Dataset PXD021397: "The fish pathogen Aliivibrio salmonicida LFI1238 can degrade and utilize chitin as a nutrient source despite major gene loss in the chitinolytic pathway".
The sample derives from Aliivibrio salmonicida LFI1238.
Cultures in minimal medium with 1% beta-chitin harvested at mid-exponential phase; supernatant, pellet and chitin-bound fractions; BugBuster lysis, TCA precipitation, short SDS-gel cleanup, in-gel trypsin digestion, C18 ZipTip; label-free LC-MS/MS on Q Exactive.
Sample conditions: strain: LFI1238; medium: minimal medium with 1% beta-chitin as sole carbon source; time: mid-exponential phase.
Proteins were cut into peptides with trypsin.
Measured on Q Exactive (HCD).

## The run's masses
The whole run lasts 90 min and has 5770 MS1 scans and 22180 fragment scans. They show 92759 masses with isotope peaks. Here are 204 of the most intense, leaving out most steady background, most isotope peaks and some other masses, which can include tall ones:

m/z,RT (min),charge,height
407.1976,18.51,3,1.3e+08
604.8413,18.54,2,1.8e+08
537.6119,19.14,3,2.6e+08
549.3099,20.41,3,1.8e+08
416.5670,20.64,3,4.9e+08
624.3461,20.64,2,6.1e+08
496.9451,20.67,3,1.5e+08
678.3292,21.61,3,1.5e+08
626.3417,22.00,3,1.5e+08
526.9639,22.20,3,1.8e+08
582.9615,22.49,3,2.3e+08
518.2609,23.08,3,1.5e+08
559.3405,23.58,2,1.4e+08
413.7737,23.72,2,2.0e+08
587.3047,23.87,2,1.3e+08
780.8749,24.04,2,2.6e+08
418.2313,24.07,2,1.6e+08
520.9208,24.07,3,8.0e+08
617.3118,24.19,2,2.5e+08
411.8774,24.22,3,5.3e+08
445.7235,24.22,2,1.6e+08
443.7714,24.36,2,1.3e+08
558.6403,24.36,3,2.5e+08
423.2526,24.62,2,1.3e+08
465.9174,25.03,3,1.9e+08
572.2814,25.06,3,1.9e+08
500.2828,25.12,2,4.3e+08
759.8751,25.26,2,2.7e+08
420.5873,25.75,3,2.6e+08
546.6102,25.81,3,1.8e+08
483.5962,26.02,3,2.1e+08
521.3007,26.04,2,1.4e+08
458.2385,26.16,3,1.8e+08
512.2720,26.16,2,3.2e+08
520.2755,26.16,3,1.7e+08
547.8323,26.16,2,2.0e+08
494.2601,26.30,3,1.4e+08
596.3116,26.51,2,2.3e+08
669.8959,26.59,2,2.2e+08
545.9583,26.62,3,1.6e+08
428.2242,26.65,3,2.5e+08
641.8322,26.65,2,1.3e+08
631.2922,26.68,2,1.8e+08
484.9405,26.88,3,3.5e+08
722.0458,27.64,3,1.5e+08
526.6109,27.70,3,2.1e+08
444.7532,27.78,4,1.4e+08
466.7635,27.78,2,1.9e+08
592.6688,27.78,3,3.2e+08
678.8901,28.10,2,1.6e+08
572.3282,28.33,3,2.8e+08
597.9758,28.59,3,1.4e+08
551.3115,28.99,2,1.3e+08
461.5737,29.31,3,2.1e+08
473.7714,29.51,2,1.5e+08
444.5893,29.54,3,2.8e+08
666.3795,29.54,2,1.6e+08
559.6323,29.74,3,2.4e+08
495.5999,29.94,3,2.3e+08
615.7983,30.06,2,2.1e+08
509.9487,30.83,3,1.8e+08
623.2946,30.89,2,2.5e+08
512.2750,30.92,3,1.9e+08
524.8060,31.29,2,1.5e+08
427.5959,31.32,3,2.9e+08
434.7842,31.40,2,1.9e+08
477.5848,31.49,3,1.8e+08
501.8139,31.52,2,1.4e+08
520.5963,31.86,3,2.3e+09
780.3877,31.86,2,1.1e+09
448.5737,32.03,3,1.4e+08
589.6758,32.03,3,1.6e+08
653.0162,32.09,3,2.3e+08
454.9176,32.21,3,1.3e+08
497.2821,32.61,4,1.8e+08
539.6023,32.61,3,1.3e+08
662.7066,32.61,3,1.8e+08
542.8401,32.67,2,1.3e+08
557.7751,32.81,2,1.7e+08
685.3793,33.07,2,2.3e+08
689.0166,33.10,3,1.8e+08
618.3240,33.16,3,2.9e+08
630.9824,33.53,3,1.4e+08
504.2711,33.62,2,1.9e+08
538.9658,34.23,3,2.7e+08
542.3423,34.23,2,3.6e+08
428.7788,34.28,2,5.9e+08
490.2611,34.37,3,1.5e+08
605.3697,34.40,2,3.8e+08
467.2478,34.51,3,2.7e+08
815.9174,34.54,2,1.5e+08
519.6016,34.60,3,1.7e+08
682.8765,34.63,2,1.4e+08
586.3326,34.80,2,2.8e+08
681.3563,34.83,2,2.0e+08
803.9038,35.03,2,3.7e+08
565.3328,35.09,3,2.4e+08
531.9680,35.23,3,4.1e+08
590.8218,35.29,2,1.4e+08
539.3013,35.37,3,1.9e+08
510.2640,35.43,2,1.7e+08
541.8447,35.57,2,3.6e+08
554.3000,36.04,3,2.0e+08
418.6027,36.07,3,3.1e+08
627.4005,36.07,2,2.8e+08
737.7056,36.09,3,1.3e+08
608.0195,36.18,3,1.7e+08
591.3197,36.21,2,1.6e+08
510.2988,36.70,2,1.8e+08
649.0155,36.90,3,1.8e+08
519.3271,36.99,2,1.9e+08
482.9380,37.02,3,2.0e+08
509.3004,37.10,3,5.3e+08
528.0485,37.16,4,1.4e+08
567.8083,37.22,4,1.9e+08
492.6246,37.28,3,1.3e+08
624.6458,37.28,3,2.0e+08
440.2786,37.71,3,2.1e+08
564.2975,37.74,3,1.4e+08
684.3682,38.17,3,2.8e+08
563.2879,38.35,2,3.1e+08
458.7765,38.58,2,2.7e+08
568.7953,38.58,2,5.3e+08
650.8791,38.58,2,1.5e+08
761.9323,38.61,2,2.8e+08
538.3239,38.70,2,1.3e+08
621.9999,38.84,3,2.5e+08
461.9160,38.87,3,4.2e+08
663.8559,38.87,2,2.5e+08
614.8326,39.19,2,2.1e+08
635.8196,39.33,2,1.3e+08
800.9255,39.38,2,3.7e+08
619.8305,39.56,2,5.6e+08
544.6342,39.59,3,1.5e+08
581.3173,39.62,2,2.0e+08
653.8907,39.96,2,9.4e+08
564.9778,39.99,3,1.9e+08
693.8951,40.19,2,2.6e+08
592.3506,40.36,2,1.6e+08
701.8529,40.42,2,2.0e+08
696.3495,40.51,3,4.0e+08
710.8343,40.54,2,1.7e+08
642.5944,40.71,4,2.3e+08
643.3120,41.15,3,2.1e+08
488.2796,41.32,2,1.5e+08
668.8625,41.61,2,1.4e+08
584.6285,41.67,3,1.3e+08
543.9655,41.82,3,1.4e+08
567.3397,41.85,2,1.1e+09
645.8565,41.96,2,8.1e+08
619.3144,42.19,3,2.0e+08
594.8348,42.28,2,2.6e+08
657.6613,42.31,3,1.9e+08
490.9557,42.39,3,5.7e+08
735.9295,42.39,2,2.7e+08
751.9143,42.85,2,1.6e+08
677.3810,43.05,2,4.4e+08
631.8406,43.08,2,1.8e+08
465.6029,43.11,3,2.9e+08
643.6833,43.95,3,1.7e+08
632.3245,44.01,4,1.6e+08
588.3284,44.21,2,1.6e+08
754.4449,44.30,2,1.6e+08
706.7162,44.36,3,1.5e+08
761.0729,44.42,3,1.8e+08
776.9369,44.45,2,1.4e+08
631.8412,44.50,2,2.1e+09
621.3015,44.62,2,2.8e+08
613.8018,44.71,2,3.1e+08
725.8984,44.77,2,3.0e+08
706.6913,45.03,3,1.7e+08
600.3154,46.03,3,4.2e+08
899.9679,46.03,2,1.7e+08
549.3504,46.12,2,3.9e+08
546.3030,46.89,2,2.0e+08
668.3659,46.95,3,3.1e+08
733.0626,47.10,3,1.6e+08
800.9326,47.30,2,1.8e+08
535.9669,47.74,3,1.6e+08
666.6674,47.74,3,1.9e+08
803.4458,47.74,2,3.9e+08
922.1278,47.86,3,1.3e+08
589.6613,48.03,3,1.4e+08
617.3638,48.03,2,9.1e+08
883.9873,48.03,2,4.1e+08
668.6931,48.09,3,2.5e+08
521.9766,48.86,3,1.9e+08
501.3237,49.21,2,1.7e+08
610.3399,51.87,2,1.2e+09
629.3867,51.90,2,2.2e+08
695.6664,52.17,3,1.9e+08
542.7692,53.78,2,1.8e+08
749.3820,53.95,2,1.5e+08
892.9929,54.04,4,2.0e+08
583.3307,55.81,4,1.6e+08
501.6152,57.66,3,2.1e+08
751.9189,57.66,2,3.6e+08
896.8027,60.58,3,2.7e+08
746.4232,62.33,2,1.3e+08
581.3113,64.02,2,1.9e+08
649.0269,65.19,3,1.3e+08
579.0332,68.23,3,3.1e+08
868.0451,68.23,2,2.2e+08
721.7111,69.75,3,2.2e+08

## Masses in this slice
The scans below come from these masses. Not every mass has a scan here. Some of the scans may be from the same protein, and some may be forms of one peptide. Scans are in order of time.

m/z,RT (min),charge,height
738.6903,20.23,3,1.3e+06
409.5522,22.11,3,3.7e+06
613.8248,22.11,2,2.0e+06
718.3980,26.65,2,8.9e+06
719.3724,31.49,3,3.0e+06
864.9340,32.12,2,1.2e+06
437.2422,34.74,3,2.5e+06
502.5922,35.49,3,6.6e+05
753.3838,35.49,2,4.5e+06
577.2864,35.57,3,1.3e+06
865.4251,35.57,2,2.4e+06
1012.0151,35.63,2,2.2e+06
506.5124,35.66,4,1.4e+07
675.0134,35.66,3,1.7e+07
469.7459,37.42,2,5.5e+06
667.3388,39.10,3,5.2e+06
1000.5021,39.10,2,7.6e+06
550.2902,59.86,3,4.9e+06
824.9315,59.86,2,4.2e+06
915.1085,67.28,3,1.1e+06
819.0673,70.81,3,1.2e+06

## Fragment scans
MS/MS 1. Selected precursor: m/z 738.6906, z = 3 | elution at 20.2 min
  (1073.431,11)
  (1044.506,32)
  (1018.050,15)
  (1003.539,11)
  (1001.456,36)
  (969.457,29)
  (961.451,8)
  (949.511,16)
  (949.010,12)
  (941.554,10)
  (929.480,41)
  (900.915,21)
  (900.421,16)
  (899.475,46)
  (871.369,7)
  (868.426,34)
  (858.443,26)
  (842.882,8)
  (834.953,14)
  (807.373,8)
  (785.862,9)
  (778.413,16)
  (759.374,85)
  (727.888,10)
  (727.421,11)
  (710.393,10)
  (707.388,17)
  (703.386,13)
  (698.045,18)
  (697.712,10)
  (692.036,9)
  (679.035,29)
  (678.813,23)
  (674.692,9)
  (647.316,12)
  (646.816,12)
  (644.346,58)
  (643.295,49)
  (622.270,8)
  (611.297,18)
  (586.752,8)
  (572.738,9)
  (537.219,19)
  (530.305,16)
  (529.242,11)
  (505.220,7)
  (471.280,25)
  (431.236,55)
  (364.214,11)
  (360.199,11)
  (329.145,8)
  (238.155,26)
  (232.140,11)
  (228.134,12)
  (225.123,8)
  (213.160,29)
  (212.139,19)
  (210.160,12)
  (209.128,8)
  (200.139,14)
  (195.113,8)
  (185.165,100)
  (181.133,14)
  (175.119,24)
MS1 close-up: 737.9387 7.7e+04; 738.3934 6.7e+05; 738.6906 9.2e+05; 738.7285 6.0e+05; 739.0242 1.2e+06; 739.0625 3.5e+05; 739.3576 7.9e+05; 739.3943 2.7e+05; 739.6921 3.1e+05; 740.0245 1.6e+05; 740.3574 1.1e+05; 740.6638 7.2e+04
Sequences that fit: {"LVSDHRDM[Oxidation]SLDAVDNVAQGR": "99%"}
What each peak is: y1 +R 175.119; y2 +G 232.140; y3 +Q 360.199; y4 +A 431.236; y5 +V 530.305; y6 +N 644.346; y7 +D 759.374; y8 +V 858.443; y9 +A 929.480; y10 +D 1044.506; y16++ 900.421; y18++ +SD 1001.456; b2 +LV 213.160; b9++ 529.242; b11++ +LD 643.295; b12++ +A 678.813; b14++ +VD 785.862; b15++ +N 842.882; y16-CH4SO++ 868.426; y18-CH4SO++ 969.457; a2 185.165; int VDN 329.145; y16++ isotope 900.915

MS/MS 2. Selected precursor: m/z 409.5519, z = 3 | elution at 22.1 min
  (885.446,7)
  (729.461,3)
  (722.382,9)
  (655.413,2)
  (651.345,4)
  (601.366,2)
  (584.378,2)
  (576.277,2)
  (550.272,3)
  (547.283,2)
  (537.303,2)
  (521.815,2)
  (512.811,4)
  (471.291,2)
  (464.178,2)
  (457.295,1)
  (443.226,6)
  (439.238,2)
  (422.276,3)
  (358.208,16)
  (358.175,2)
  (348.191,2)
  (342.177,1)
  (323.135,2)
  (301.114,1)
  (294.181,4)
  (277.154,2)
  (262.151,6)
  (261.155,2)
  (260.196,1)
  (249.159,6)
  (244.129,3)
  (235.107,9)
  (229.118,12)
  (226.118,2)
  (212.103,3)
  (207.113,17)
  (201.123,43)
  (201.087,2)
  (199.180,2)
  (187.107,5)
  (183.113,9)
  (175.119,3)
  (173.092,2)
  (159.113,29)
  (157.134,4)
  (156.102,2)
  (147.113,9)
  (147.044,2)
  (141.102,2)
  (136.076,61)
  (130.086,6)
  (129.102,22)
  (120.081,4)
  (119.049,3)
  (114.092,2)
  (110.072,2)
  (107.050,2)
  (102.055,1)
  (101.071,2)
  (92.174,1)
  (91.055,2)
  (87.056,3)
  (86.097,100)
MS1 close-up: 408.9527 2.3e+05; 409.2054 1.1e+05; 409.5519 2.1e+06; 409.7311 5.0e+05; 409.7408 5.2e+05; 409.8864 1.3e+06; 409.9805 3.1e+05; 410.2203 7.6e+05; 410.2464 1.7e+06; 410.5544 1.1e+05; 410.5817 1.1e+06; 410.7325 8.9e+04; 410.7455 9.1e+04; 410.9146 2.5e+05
Sequences that fit: {"LDIYANDKFK": "99%"}
What each peak is: y1 +K 147.113; y2 +F 294.181; y3 +K 422.276; y4 +D 537.303; y5 +N 651.345; y6 +A 722.382; y7 +Y 885.446; y7++ 443.226; b2 +LD 229.118; y1-H2O 129.102; y1-NH3 130.086; y2-NH3 277.154; a2 201.123; int DK 244.129; int AND 301.114; int YAND 464.178; Imm-L/I 86.097; Imm-N 87.056; Imm-F 120.081; Imm-Y 136.076
Probably co-isolated: YALIPNK/2 at m/z 409.74, with b2 235.107; y2 261.155; b3 348.191; y3 358.208; y4 471.291; y5 584.378; y6 655.413

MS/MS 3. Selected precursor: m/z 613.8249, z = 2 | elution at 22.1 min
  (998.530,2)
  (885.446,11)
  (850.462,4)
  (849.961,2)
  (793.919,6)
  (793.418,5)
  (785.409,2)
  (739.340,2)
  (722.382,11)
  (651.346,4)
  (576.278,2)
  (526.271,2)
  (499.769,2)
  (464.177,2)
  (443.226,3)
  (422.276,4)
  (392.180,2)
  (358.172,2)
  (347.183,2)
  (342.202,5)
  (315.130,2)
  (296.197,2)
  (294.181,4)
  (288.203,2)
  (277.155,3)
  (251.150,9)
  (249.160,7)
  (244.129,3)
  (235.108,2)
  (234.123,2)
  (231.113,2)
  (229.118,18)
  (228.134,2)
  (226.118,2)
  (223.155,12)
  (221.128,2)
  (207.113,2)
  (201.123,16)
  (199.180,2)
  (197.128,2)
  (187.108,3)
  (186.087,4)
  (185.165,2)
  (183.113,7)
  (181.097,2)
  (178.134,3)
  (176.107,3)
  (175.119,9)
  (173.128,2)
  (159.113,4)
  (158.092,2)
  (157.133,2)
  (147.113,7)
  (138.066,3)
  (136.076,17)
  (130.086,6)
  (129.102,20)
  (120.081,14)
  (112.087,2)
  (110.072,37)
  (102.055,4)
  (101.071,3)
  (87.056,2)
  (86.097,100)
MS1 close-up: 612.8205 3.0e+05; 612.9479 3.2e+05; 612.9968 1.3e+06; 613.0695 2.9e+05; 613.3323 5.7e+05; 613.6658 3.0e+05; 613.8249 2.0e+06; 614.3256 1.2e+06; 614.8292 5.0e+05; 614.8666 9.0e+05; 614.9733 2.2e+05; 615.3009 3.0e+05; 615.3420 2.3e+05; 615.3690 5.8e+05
Same neutral mass as scan 2, in a different charge state and at about the same time. Recurring here: scan 2's b2, y1, y2, y3, y5, y6, y7 and y7++.
Sequences that fit: {"LDIYANDKFK": "99%"}
What each peak is: y1 +K 147.113; y2 +F 294.181; y3 +K 422.276; y5 +ND 651.346; y6 +A 722.382; y7 +Y 885.446; y7++ 443.226; y8 +I 998.530; y8++ 499.769; b2 +LD 229.118; b3 +I 342.202; y1-H2O 129.102; y1-NH3 130.086; y2-NH3 277.155; a2 201.123; int AN-CO 158.092; int AN 186.087; int YA-CO 207.113; int YA 235.108; int DK 244.129; int NDK 358.172; int DIY 392.180; int YAND 464.177; Imm-L/I 86.097; Imm-N 87.056; Imm-F 120.081; Imm-Y 136.076

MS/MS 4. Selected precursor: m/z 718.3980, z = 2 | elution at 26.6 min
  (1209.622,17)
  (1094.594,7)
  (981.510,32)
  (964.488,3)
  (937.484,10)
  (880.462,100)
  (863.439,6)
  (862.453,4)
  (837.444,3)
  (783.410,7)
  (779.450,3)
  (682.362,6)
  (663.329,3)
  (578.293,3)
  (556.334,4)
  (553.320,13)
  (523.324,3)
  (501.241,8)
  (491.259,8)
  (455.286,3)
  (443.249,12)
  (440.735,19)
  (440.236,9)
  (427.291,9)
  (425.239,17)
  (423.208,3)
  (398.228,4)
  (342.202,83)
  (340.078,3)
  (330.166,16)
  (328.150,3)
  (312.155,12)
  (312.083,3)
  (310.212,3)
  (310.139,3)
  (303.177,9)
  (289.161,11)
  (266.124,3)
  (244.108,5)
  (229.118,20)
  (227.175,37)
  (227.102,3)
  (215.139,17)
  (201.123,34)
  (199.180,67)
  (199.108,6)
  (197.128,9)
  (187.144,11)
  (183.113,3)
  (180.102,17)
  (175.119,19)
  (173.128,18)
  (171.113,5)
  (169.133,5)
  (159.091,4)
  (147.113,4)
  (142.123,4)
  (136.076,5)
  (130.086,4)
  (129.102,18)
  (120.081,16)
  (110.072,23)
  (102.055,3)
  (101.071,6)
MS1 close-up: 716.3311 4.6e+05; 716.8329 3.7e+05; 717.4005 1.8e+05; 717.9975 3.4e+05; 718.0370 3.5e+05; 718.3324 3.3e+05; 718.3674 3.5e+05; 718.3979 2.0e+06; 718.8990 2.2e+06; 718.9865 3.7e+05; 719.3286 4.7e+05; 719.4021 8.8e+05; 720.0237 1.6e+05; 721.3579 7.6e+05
Sequences that fit: {"ILDITPTELHQR": "99%"}
What each peak is: y1 +R 175.119; y2 +Q 303.177; y3 +H 440.236; y4 +L 553.320; y5 +E 682.362; y6 +T 783.410; y7 +P 880.462; y7++ 440.735; y8 +T 981.510; y8++ 491.259; y9 +I 1094.594; y10 +D 1209.622; b2 +IL 227.175; b3 +D 342.202; b4 +I 455.286; b5 +T 556.334; y3-NH3 423.208; y7-H2O 862.453; y7-NH3 863.439; y8-NH3 964.488; a2 199.180; a4 427.291; int TP-CO 171.113; int IT-CO 187.144; int IT-H2O 197.128; int TP 199.108; int LD-CO 201.123; int IT 215.139; int LD 229.118; int HQ 266.124; int PTE-H2O 310.139; int DIT-H2O 312.155; int PTE 328.150; int DIT 330.166; int LDIT 443.249; int PTELH 578.293; Imm-Q 101.071; Imm-E 102.055; Imm-H 110.072

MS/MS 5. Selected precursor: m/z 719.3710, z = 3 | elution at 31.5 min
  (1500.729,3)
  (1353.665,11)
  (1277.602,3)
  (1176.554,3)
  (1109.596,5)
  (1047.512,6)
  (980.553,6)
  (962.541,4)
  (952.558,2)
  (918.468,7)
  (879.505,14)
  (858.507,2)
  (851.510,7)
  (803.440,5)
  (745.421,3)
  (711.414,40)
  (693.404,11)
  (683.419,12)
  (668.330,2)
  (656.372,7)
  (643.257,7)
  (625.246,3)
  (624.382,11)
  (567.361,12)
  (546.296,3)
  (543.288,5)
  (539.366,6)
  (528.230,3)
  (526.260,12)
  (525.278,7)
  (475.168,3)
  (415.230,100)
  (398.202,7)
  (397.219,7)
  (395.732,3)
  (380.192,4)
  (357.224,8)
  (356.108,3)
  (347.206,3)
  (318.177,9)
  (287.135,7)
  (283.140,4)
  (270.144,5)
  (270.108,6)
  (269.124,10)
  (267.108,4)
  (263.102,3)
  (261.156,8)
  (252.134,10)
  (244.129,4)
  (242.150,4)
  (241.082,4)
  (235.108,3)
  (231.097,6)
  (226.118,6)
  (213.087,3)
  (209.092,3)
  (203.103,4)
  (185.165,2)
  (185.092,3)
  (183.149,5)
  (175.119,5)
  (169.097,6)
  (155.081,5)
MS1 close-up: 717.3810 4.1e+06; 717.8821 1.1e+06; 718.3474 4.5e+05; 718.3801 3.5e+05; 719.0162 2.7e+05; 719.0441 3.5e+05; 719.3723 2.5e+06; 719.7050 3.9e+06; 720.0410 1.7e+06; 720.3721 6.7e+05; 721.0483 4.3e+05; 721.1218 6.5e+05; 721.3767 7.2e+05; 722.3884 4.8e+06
Sequences that fit: {"RISPIGSPATEEDFLQPGNK": "99%"}
What each peak is: y2 +NK 261.156; y3 +G 318.177; y4 +P 415.230; y5 +Q 543.288; y6 +L 656.372; y7 +F 803.440; y8 +D 918.468; y9 +E 1047.512; y10 +E 1176.554; y11 +T 1277.602; b3 +RIS 357.224; b5 +PI 567.361; b6 +G 624.382; b7 +S 711.414; b9 +PA 879.505; b10 +T 980.553; b11 +E 1109.596; b13 +ED 1353.665; b14 +F 1500.729; y2-NH3 244.129; y4-H2O 397.219; y4-NH3 398.202; y5-NH3 526.260; b7-H2O 693.404; b7-H2O++ 347.206; b8-H2O++ 395.732; b10-H2O 962.541; b11-H2O++ 546.296; b13-H2O++ 668.330; a5 539.366; a7 683.419; a9 851.510; a10 952.558; int PG 155.081; int PA 169.097; int SP 185.092; int TE-CO 203.103; int TE-H2O 213.087; int QP 226.118; int TE 231.097; int DF-CO 235.108; int LQ 242.150; int PAT-H2O 252.134; int DF 263.102; int PGN 269.124; int PAT 270.144; int QPG 283.140; int TEED 475.168; int PATEE 528.230; int PATEED 643.257

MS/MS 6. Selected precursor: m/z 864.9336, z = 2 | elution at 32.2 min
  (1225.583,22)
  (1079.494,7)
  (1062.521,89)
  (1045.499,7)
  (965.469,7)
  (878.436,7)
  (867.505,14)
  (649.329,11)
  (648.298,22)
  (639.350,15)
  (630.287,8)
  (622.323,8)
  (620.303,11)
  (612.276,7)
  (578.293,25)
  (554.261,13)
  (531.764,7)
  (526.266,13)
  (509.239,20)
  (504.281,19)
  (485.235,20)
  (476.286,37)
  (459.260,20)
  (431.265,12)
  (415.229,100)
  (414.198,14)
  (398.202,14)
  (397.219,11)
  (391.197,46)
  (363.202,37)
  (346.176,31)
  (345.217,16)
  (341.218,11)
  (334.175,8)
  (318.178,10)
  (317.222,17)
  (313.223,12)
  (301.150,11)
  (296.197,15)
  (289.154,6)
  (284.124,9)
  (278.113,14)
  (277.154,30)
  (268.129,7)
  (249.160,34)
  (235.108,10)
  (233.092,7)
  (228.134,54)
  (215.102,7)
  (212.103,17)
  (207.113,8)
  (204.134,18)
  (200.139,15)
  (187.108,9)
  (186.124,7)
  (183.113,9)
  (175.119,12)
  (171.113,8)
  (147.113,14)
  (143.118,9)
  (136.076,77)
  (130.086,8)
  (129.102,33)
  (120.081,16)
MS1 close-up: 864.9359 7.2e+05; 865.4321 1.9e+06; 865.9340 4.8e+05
Sequences that fit: {"GGIYLYPSTQAYPNGK": "99%"}
What each peak is: y1 +K 147.113; y2 +G 204.134; y3 +N 318.178; y4 +P 415.229; y5 +Y 578.293; y6 +A 649.329; y8 +TQ 878.436; y9 +S 965.469; y10 +P 1062.521; y10++ 531.764; y11 +Y 1225.583; b3 +GGI 228.134; b4 +Y 391.197; b5 +L 504.281; y1-H2O 129.102; y1-NH3 130.086; y2-H2O 186.124; y2-NH3 187.108; y3-NH3 301.150; y4-H2O 397.219; y4-NH3 398.202; y10-NH3 1045.499; a3 200.139; a4 363.202; a5 476.286; int GI-CO 143.118; int GI 171.113; int AY-CO 207.113; int PN 212.103; int AY 235.108; int IY-CO 249.160; int IY 277.154; int GIY 334.175; int PSTQ 414.198; int PSTQA 485.235; int PSTQAY 648.298; Imm-Y 136.076

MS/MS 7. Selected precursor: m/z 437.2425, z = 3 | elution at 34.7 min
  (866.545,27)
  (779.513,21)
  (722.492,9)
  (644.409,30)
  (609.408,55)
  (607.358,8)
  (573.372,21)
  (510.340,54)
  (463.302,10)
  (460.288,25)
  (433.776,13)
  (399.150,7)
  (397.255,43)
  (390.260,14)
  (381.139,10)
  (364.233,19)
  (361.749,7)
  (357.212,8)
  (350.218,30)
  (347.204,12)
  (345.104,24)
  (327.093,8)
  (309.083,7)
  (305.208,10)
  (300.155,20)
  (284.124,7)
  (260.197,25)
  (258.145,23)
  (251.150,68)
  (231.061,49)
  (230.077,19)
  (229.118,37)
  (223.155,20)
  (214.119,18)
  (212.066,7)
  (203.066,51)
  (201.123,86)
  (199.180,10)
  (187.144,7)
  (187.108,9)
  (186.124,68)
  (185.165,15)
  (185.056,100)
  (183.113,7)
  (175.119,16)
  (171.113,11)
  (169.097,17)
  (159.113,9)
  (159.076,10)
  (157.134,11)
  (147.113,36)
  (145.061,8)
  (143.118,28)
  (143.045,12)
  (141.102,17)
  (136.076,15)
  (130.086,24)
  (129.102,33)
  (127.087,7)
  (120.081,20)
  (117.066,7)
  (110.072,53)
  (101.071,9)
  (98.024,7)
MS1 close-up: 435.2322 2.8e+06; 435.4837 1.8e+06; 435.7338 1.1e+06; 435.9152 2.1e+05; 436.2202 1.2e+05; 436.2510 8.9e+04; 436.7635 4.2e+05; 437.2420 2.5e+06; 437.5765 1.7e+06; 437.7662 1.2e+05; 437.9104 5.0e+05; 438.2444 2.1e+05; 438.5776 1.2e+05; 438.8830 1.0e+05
Sequences that fit: {"DDNVSGLVLHLK": "99%"}
What each peak is: y1 +K 147.113; y2 +L 260.197; y3 +H 397.255; y4 +L 510.340; y5 +V 609.408; y5++ 305.208; y6 +L 722.492; y6++ 361.749; y7 +G 779.513; y7++ 390.260; y8 +S 866.545; y8++ 433.776; b2 +DD 231.061; b3 +N 345.104; y1-H2O 129.102; y1-NH3 130.086; b3-H2O 327.093; a2 203.066; int SGL 258.145; int VLH 350.218; int VSGL 357.212; int LHL 364.233; int LVLH 463.302; Imm-H 110.072

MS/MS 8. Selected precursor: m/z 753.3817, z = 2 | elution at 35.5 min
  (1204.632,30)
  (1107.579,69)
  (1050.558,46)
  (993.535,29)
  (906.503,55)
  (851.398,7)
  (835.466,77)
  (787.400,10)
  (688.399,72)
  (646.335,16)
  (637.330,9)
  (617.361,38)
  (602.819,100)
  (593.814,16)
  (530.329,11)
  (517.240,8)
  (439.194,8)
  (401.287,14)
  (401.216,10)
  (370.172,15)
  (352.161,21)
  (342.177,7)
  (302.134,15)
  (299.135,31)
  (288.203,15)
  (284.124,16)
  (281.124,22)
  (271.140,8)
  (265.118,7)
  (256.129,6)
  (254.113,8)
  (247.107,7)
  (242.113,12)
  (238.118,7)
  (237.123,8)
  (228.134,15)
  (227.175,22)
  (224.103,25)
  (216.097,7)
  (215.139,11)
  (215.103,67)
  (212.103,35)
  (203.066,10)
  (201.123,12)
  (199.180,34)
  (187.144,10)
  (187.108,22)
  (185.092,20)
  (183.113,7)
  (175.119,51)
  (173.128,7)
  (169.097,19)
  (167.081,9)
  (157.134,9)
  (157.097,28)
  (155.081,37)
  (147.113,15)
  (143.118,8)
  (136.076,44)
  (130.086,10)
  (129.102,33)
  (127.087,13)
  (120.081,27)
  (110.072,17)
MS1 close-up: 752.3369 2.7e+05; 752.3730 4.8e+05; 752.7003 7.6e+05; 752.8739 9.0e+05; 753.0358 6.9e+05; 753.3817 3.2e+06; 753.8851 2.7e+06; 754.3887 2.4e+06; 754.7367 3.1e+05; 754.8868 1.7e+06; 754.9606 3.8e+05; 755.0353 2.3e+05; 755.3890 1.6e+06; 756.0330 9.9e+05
Sequences that fit: {"VDSPGGSAFASEIIR": "99%"}
What each peak is: y1 +R 175.119; y2 +I 288.203; y3 +I 401.287; y4 +E 530.329; y5 +S 617.361; y6 +A 688.399; y7 +F 835.466; y8 +A 906.503; y9 +S 993.535; y10 +G 1050.558; y11 +G 1107.579; y12 +P 1204.632; y12++ 602.819; y13++ +S 646.335; b2 +VD 215.103; b3 +S 302.134; y12-H2O++ 593.814; y13-H2O++ 637.330; b3-H2O 284.124; a2 187.108; int PG-CO 127.087; int PG 155.081; int SP-CO 157.097; int SP-H2O 167.081; int SP 185.092; int II-CO 199.180; int DS 203.066; int PGG 212.103; int GSA 216.097; int SPG-H2O 224.103; int II 227.175; int SPG 242.113; int SPGG 299.135; int PGGSA 370.172; int PGGSAF 517.240; Imm-F 120.081

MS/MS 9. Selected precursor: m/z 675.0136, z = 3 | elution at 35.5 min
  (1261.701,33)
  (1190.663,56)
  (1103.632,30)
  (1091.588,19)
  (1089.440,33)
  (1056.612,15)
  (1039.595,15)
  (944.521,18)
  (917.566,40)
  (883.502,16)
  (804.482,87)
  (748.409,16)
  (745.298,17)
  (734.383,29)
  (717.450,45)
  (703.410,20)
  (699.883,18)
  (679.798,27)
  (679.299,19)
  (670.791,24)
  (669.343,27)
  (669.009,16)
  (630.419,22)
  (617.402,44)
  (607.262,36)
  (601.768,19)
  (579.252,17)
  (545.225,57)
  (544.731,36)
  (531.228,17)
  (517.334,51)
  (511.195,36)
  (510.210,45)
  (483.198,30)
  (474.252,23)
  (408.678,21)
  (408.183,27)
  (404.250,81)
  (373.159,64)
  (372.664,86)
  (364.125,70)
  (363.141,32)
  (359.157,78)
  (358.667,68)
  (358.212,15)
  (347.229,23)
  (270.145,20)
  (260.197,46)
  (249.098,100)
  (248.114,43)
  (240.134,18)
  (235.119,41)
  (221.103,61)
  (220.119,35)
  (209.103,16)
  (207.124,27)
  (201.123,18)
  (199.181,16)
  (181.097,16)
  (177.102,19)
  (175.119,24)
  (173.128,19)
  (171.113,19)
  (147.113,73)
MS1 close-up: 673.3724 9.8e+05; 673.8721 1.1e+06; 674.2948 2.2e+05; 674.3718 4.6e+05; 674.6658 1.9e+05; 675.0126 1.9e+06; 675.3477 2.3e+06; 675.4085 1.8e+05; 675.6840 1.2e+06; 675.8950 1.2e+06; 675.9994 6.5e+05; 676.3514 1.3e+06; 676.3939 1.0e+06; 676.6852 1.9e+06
Sequences that fit: {"QHDFPHASGELSSLIGSIK": "99%"}
What each peak is: y1 +K 147.113; y2 +I 260.197; y3 +S 347.229; y4 +G 404.250; y5 +I 517.334; y6 +L 630.419; y7 +S 717.450; y8 +S 804.482; y9 +L 917.566; y11 +GE 1103.632; y12 +S 1190.663; y13 +A 1261.701; y14++ +H 699.883; y15++ +P 748.409; b2-H2O 248.114; b2-NH3 249.098; b3-H2O 363.141; b3-NH3 364.125; b4-H2O 510.210; b4-NH3 511.195; b5-H2O 607.262; b6-NH3 745.298; b6-H2O++ 372.664; b6-NH3++ 373.159; b7-H2O++ 408.183; b7-NH3++ 408.678; b10-NH3 1089.440; b10-H2O++ 544.731; b10-NH3++ 545.225; b11-NH3++ 601.768; p-H2O+++ 669.009; p-NH3+++ 669.343; int IG 171.113; int LS-CO 173.128; int LS 201.123; int PH-CO 207.124; int HA 209.103; int PH 235.119; int PHASGE 579.252

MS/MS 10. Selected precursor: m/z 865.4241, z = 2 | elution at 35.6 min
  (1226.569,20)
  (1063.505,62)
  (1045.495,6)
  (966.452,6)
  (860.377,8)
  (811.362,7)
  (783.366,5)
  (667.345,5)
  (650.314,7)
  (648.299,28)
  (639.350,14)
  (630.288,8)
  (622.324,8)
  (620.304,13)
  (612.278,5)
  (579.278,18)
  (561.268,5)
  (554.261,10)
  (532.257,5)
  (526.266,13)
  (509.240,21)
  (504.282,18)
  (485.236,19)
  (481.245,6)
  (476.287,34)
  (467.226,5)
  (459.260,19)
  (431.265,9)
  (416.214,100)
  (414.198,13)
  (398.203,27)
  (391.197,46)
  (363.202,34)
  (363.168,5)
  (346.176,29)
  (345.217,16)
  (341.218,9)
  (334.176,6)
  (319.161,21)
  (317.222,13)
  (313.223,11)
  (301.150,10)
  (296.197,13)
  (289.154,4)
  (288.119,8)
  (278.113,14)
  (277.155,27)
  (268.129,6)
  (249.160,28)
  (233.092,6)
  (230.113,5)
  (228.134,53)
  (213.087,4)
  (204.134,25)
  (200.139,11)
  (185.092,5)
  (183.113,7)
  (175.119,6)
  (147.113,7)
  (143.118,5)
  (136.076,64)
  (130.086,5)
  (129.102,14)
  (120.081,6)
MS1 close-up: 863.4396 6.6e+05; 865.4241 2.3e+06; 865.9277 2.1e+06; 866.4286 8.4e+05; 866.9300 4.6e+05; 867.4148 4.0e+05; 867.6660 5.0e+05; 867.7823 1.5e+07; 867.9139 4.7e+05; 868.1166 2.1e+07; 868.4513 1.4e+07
Compared with scan 6, the neutral mass is about 0.98 Da heavier. The peaks in common include that scan's b3, b4, b5, y1 and y2. Shifted by that mass: scan 6's y3 to 319.161, y4 to 416.214, y5 to 579.278, y6 to 650.314, y9 to 966.452.
Sequences that fit: {"GGIYLYPSTQAYPN[Deamidated]GK": "99%"}
What each peak is: y1 +K 147.113; y2 +G 204.134; y3 +N[Deamidated] 319.161; y4 +P 416.214; y5 +Y 579.278; y6 +A 650.314; y9 +STQ 966.452; y10 +P 1063.505; y10++ 532.257; y11 +Y 1226.569; b3 +GGI 228.134; b4 +Y 391.197; b5 +L 504.282; b6 +Y 667.345; y1-H2O 129.102; y1-NH3 130.086; y3-H2O 301.150; y4-H2O 398.203; y10-H2O 1045.495; a3 200.139; a4 363.202; a5 476.287; a6 639.350; int PS 185.092; int PN[Deamidated] 213.087; int TQ 230.113; int IY-CO 249.160; int IY 277.155; int GIY 334.176; int QAY 363.168; int PSTQ 414.198; int PSTQA 485.236; int PSTQAY 648.299; Imm-Y 136.076

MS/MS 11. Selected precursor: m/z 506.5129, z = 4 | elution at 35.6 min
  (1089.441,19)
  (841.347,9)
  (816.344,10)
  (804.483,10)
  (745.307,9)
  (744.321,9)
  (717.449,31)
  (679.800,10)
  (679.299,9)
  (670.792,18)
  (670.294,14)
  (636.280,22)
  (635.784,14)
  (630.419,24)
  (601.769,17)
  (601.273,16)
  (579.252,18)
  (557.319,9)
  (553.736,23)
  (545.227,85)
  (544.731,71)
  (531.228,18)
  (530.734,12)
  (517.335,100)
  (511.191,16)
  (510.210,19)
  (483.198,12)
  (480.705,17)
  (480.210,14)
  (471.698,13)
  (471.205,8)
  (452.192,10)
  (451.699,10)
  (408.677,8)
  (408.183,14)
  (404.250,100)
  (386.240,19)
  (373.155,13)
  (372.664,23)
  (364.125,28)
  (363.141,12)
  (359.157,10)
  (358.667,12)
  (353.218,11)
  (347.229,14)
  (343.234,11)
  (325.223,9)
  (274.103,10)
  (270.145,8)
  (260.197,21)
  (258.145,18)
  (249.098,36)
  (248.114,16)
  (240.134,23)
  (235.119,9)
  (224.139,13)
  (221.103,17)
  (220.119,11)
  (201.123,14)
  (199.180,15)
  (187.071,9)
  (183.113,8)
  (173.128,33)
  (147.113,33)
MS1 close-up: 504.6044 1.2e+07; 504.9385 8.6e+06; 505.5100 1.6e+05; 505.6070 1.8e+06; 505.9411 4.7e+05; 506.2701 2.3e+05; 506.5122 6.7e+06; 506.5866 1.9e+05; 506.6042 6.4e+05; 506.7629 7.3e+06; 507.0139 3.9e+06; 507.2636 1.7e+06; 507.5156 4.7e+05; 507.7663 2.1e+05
Same neutral mass as scan 9, at another charge and at about the same time. The peaks in common include that scan's y1, y2, y3, y4, y5, y6, y7 and y8.
Sequences that fit: {"QHDFPHASGELSSLIGSIK": "99%"}
What each peak is: y1 +K 147.113; y2 +I 260.197; y3 +S 347.229; y4 +G 404.250; y5 +I 517.335; y6 +L 630.419; y7 +S 717.449; y8 +S 804.483; b10++ 553.736; y4-H2O 386.240; b2-H2O 248.114; b2-NH3 249.098; b3-H2O 363.141; b3-NH3 364.125; b4-H2O 510.210; b4-NH3 511.191; b6-H2O 744.321; b6-NH3 745.307; b6-H2O++ 372.664; b6-NH3++ 373.155; b7-NH3 816.344; b7-H2O++ 408.183; b7-NH3++ 408.677; b8-H2O++ 451.699; b8-NH3++ 452.192; b9-H2O++ 480.210; b9-NH3++ 480.705; b10-NH3 1089.441; b10-H2O++ 544.731; b10-NH3++ 545.227; b11-H2O++ 601.273; b11-NH3++ 601.769; int LS-CO 173.128; int LS-H2O 183.113; int GE 187.071; int LS 201.123; int PH 235.119; int IGS-H2O 240.134; int IGS 258.145; int SGE 274.103; int PHASGE 579.252

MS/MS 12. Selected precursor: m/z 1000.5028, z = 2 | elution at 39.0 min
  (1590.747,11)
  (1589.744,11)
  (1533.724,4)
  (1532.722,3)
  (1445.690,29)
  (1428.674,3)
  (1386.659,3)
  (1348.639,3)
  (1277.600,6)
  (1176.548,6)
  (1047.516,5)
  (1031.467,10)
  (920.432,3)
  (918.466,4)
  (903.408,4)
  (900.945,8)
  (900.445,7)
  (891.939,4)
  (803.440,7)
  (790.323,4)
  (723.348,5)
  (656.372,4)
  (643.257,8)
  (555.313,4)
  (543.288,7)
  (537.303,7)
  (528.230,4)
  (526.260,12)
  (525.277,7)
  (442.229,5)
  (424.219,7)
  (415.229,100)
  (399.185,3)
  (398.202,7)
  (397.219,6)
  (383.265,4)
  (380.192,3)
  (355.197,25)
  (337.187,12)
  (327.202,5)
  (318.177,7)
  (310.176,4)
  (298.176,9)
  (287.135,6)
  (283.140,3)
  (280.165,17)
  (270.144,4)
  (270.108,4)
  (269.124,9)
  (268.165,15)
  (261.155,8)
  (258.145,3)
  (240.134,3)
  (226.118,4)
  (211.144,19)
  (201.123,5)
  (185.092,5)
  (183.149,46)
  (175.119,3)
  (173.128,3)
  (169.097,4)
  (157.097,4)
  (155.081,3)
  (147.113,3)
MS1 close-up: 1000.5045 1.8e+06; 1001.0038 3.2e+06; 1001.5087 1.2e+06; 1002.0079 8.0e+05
Compared with scan 5, the neutral mass is about 156.10 Da lighter. Recurring here: scan 5's y4, y5, y6, y7, y8, y9, y10 and y11. Moved by the same mass: that scan's b3 to 201.123 (b2 here), b7 to 555.313 (b6 here).
Sequences that fit: {"ISPIGSPATEEDFLQPGNK": "99%"}
What each peak is: y1 +K 147.113; y2 +N 261.155; y3 +G 318.177; y4 +P 415.229; y5 +Q 543.288; y6 +L 656.372; y7 +F 803.440; y8 +D 918.466; y9 +E 1047.516; y10 +E 1176.548; y11 +T 1277.600; y12 +A 1348.639; y13 +P 1445.690; y13++ 723.348; y14 +S 1532.722; y15 +G 1589.744; y17++ +PI 900.445; b2 +IS 201.123; b3 +P 298.176; b6 +IGS 555.313; y4-H2O 397.219; y4-NH3 398.202; y5-NH3 526.260; y13-NH3 1428.674; y17-NH3++ 891.939; b3-H2O 280.165; b6-H2O 537.303; a2 173.128; int PG 155.081; int SP-CO 157.097; int PA 169.097; int PI-CO 183.149; int SP 185.092; int PI 211.144; int QP 226.118; int IGS-H2O 240.134; int IGS 258.145; int PIG 268.165; int PGN 269.124; int PAT 270.144; int QPG 283.140; int SPIG 355.197; int PATE 399.185; int PATEE 528.230; int PATEED 643.257; y17++ isotope 900.945; y14 isotope 1533.724; y15 isotope 1590.747

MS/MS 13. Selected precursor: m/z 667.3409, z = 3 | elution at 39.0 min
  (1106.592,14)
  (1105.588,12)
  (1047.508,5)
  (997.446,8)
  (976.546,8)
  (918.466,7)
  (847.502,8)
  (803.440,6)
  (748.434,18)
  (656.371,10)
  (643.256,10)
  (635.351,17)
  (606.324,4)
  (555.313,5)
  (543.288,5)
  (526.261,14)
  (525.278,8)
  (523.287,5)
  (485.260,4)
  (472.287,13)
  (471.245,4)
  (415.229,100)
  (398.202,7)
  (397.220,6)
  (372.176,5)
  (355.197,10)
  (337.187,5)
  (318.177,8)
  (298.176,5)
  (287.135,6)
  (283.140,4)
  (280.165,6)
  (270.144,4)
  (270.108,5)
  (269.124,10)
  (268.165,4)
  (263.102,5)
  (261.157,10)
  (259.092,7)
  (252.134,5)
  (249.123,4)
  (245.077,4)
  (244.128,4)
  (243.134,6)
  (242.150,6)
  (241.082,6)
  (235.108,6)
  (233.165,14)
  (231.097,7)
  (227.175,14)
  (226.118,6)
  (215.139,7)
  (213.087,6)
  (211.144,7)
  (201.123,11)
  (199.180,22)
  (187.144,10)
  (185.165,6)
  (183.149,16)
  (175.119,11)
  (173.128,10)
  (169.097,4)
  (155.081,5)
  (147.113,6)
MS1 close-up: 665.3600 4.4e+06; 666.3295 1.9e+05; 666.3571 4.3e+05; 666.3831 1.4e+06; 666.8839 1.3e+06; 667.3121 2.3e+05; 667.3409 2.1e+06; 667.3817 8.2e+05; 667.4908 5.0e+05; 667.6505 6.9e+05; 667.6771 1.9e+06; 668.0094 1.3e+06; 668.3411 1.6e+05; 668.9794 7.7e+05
The same neutral mass as scan 12, in a different charge state and at about the same time. Recurring here: scan 12's y2, y3, y4, y5, y6, y7, y8 and y9.
Sequences that fit: {"ISPIGSPATEEDFLQPGNK": "99%"}
What each peak is: y1 +K 147.113; y2 +N 261.157; y3 +G 318.177; y4 +P 415.229; y5 +Q 543.288; y6 +L 656.371; y7 +F 803.440; y8 +D 918.466; y9 +E 1047.508; b2 +IS 201.123; b3 +P 298.176; b6 +IGS 555.313; y2-NH3 244.128; y4-H2O 397.220; y4-NH3 398.202; y5-NH3 526.261; b3-H2O 280.165; a2 173.128; int PAT-H2O 252.134; int PIG 268.165; int PGN 269.124; int PAT 270.144; int QPG 283.140; int SPIG 355.197; int PIGSPA 523.287; int PATEED 643.256
Probably co-isolated: ILEEVIYPTVR/2 at m/z 666.38, with y1 175.119; b2 227.175; y4 472.287; b4 485.260; y5 635.351; y6 748.434; y7 847.502; y8 976.546; y9 1105.588

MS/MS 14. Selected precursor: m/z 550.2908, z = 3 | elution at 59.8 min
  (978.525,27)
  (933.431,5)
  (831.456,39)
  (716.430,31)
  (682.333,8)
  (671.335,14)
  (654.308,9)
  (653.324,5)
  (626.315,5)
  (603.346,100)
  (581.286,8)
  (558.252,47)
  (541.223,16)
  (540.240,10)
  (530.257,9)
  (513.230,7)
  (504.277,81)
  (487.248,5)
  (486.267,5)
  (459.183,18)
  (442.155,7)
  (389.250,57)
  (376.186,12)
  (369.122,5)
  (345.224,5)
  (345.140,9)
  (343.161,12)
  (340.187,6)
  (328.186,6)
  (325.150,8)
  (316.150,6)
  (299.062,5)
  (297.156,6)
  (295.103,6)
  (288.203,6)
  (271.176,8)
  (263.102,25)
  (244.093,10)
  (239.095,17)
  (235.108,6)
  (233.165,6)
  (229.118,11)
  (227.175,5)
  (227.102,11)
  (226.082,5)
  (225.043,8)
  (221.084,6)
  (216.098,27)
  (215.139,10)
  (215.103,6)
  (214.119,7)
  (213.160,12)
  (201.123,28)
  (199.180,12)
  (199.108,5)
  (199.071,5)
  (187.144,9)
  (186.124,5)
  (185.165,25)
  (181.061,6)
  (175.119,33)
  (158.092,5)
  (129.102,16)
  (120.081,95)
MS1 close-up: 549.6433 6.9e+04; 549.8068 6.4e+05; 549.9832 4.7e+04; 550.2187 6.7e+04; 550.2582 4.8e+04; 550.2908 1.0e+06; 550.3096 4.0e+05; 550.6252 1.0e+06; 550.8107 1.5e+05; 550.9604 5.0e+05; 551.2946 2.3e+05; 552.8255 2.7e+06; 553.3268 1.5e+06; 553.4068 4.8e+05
Sequences that fit: {"SQENVLFDIVDTIR": "99%"}
What each peak is: y1 +R 175.119; y2 +I 288.203; y3 +T 389.250; y4 +D 504.277; y5 +V 603.346; y6 +I 716.430; y7 +D 831.456; y8 +F 978.525; b2 +SQ 216.098; b3 +E 345.140; b4 +N 459.183; b5 +V 558.252; b6 +L 671.335; b8 +FD 933.431; y1-NH3 158.092; y2-NH3 271.176; y3-H2O++ 186.124; y4-H2O 486.267; y4-NH3 487.248; b2-NH3 199.071; b4-NH3 442.155; b5-H2O 540.240; b5-NH3 541.223; b6-H2O 653.324; b6-NH3 654.308; a5 530.257; int VL-CO 185.165; int TI-CO 187.144; int DI-CO 201.123; int VL 213.160; int NV 214.119; int VD 215.103; int TI 215.139; int EN-H2O 226.082; int DI 229.118; int FD-CO 235.108; int EN 244.093; int FD 263.102; int VDT 316.150; int ENV-H2O 325.150; int DIV 328.186; int ENV 343.161; int LFD 376.186; Imm-F 120.081

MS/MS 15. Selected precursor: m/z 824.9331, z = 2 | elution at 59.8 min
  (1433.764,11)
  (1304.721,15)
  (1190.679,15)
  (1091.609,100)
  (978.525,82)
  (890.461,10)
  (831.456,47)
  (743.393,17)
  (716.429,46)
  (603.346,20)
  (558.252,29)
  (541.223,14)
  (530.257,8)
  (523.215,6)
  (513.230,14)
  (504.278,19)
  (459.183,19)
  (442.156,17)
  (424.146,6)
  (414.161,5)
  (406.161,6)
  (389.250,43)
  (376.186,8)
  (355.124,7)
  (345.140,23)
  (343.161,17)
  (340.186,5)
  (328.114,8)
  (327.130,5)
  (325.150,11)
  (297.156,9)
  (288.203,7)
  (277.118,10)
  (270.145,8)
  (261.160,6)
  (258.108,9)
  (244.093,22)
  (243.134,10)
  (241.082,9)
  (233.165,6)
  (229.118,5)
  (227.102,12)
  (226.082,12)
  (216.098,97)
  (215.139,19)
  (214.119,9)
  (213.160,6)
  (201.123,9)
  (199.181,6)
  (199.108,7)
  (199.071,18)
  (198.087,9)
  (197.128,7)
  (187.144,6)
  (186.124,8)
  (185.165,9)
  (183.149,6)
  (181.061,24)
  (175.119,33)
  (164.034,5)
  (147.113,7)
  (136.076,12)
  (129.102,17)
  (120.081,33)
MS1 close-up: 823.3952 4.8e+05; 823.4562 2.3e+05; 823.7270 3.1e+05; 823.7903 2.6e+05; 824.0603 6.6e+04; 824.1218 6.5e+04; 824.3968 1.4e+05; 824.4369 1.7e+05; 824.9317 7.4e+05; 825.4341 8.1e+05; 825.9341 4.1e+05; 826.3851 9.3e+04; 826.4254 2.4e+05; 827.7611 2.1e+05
Same neutral mass as scan 14, in a different charge state and at about the same time. The peaks in common include that scan's y1, y2, y3, y4, y5, y6, y7 and y8.
Sequences that fit: {"SQENVLFDIVDTIR": "99%"}
What each peak is: y1 +R 175.119; y2 +I 288.203; y3 +T 389.250; y4 +D 504.278; y5 +V 603.346; y6 +I 716.429; y7 +D 831.456; y8 +F 978.525; y9 +L 1091.609; y10 +V 1190.679; y11 +N 1304.721; y12 +E 1433.764; b2 +SQ 216.098; b3 +E 345.140; b4 +N 459.183; b5 +V 558.252; b2-H2O 198.087; b2-NH3 199.071; b3-H2O 327.130; b3-NH3 328.114; b4-NH3 442.156; b5-NH3 541.223; a5 530.257; int VL-CO 185.165; int NV-CO 186.124; int TI-CO 187.144; int TI-H2O 197.128; int DI-CO 201.123; int VL 213.160; int NV 214.119; int TI 215.139; int EN-H2O 226.082; int DI 229.118; int LF-CO 233.165; int EN 244.093; int QE 258.108; int LF 261.160; int ENV-H2O 325.150; int ENV 343.161; int LFD 376.186; Imm-F 120.081

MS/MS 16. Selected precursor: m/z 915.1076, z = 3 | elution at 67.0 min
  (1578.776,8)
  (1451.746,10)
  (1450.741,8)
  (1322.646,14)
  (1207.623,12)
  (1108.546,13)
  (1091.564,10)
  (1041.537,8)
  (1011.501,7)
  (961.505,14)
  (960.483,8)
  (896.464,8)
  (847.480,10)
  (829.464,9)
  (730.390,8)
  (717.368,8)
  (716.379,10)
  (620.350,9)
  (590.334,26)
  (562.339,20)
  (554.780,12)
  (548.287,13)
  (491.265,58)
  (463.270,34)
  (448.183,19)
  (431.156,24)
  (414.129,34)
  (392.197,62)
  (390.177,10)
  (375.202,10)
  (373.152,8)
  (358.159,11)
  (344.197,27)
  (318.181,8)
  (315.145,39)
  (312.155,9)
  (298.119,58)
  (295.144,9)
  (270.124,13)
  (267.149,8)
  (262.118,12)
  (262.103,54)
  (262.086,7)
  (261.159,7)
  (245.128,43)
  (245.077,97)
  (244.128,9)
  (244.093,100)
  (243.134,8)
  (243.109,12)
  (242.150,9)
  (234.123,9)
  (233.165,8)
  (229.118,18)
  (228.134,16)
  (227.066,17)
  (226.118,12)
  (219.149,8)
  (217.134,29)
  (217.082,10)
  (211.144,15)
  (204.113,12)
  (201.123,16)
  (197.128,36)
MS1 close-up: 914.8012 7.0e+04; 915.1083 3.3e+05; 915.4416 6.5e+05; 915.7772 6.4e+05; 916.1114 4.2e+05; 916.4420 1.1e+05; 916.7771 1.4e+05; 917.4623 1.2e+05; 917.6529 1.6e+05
Sequences that fit: {"VPFFVGSINM[Oxidation]VDKVQNFLDEWQD": "99%"}
What each peak is: y2 +QD 262.103; y3 +W 448.183; b2 +VP 197.128; b3 +F 344.197; b4 +F 491.265; b5 +V 590.334; b8 +GSI 847.480; b10 +NM[Oxidation] 1108.546; b11 +V 1207.623; b12 +D 1322.646; b13 +K 1450.741; b16++ +VQN 896.464; y2-H2O 244.093; y2-NH3 245.077; y3-NH3 431.156; b7-H2O 716.379; b8-H2O 829.464; a4 463.270; a5 562.339; int SI 201.123; int PF-CO 217.134; int IN 228.134; int LD 229.118; int FL-CO 233.165; int NF-CO 234.123; int QN 243.109; int DK 244.128; int PF 245.128; int FL 261.159; int NM[Oxidation] 262.086; int NF 262.118; int FF-CO 267.149; int FF 295.144; int WQ 315.145; int LDE 358.159; int NFL 375.202; int QNF 390.177; int PFF 392.197; int PFFVG 548.287; b13 isotope 1451.746

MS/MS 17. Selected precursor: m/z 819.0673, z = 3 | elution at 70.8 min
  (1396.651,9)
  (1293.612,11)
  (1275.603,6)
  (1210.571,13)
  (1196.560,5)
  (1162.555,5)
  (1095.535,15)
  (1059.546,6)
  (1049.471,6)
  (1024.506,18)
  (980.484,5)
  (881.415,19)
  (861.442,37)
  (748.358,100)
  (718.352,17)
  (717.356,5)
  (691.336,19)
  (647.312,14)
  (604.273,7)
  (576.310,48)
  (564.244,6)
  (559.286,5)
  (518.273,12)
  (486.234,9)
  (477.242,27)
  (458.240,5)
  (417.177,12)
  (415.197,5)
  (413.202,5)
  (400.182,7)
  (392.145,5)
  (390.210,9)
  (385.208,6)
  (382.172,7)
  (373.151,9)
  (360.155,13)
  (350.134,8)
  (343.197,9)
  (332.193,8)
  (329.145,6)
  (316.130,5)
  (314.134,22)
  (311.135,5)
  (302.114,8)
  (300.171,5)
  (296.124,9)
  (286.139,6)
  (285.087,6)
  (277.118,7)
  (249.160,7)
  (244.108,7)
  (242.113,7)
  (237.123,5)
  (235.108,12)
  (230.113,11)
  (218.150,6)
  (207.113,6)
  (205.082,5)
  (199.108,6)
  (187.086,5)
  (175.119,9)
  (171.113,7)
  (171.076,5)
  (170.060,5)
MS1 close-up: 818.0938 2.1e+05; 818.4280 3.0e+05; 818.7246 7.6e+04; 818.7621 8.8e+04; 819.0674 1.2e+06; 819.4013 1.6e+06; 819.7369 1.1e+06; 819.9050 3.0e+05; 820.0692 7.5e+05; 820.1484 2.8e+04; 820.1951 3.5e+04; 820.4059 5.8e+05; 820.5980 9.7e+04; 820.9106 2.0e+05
Sequences that fit: {"ASTSAWLTQLWDAYLGDVSTNR": "99%"}
What each peak is: y1 +R 175.119; y3 +TN 390.210; y4 +S 477.242; y5 +V 576.310; y6 +D 691.336; y7 +G 748.358; y8 +L 861.442; y9 +Y 1024.506; y10 +A 1095.535; y11 +D 1210.571; y12 +W 1396.651; b6 604.273; b7 +L 717.356; b10 +TQL 1059.546; y5-NH3 559.286; b3-H2O 242.113; b4-H2O 329.145; b5-H2O 400.182; int AY-CO 207.113; int TQ 230.113; int AY 235.108; int LGD 286.139; int WL 300.171; int WD 302.114; int LTQ 343.197; int DAY 350.134; int WDA 373.151; int LGDV 385.208; int LWD 415.197; int SAWL 458.240
Probably co-isolated: LGWEFGPFDIPTDVYAEWNAK/3 at m/z 819.06, with b2 171.113; y2 218.150; y3 332.193; b4 486.234; y4 518.273; y5 647.312; y6 718.352; y7 881.415; y8 980.484; b9 1049.471; b10 1162.555; y10 1196.560; y11 1293.612

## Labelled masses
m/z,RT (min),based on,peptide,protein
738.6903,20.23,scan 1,LVSDHRDM[Oxidation]SLDAVDNVAQGR,sppA
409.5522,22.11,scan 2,LDIYANDKFK,fbp
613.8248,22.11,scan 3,LDIYANDKFK,fbp
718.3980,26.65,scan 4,ILDITPTELHQR,fbp
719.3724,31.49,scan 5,RISPIGSPATEEDFLQPGNK,fbp
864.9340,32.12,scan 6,GGIYLYPSTQAYPNGK,fbp
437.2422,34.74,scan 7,DDNVSGLVLHLK,sppA
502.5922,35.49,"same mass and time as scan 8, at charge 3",VDSPGGSAFASEIIR,sppA
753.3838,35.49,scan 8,VDSPGGSAFASEIIR,sppA
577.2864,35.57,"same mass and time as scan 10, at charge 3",GGIYLYPSTQAYPN[Deamidated]GK,fbp
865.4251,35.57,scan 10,GGIYLYPSTQAYPN[Deamidated]GK,fbp
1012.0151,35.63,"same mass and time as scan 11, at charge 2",QHDFPHASGELSSLIGSIK,fbp
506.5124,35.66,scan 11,QHDFPHASGELSSLIGSIK,fbp
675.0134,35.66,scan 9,QHDFPHASGELSSLIGSIK,fbp
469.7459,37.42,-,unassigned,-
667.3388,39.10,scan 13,ISPIGSPATEEDFLQPGNK,fbp
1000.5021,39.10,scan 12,ISPIGSPATEEDFLQPGNK,fbp
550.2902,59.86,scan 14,SQENVLFDIVDTIR,sppA
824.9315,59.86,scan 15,SQENVLFDIVDTIR,sppA
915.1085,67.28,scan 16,VPFFVGSINM[Oxidation]VDKVQNFLDEWQD,fbp
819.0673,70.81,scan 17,ASTSAWLTQLWDAYLGDVSTNR,sppA

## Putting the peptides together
- Scans 1, 7, 8, 14, 15 and 17: 5 peptides of Protease IV (Endopeptidase IV) (sppA, B6EIH4). These scans cover residues 90-103, 108-119, 224-245, 372-386 and 491-510 of its 617 residues.
- Scans 2, 3, 4, 5, 6, 9, 10, 11, 12, 13 and 16: 7 peptides of Fructose-1,6-bisphosphatase class 1 (fbp, B6EPV3). These scans cover residues 15-33, 68-77, 138-157, 259-274 and 302-336 of its 336 residues.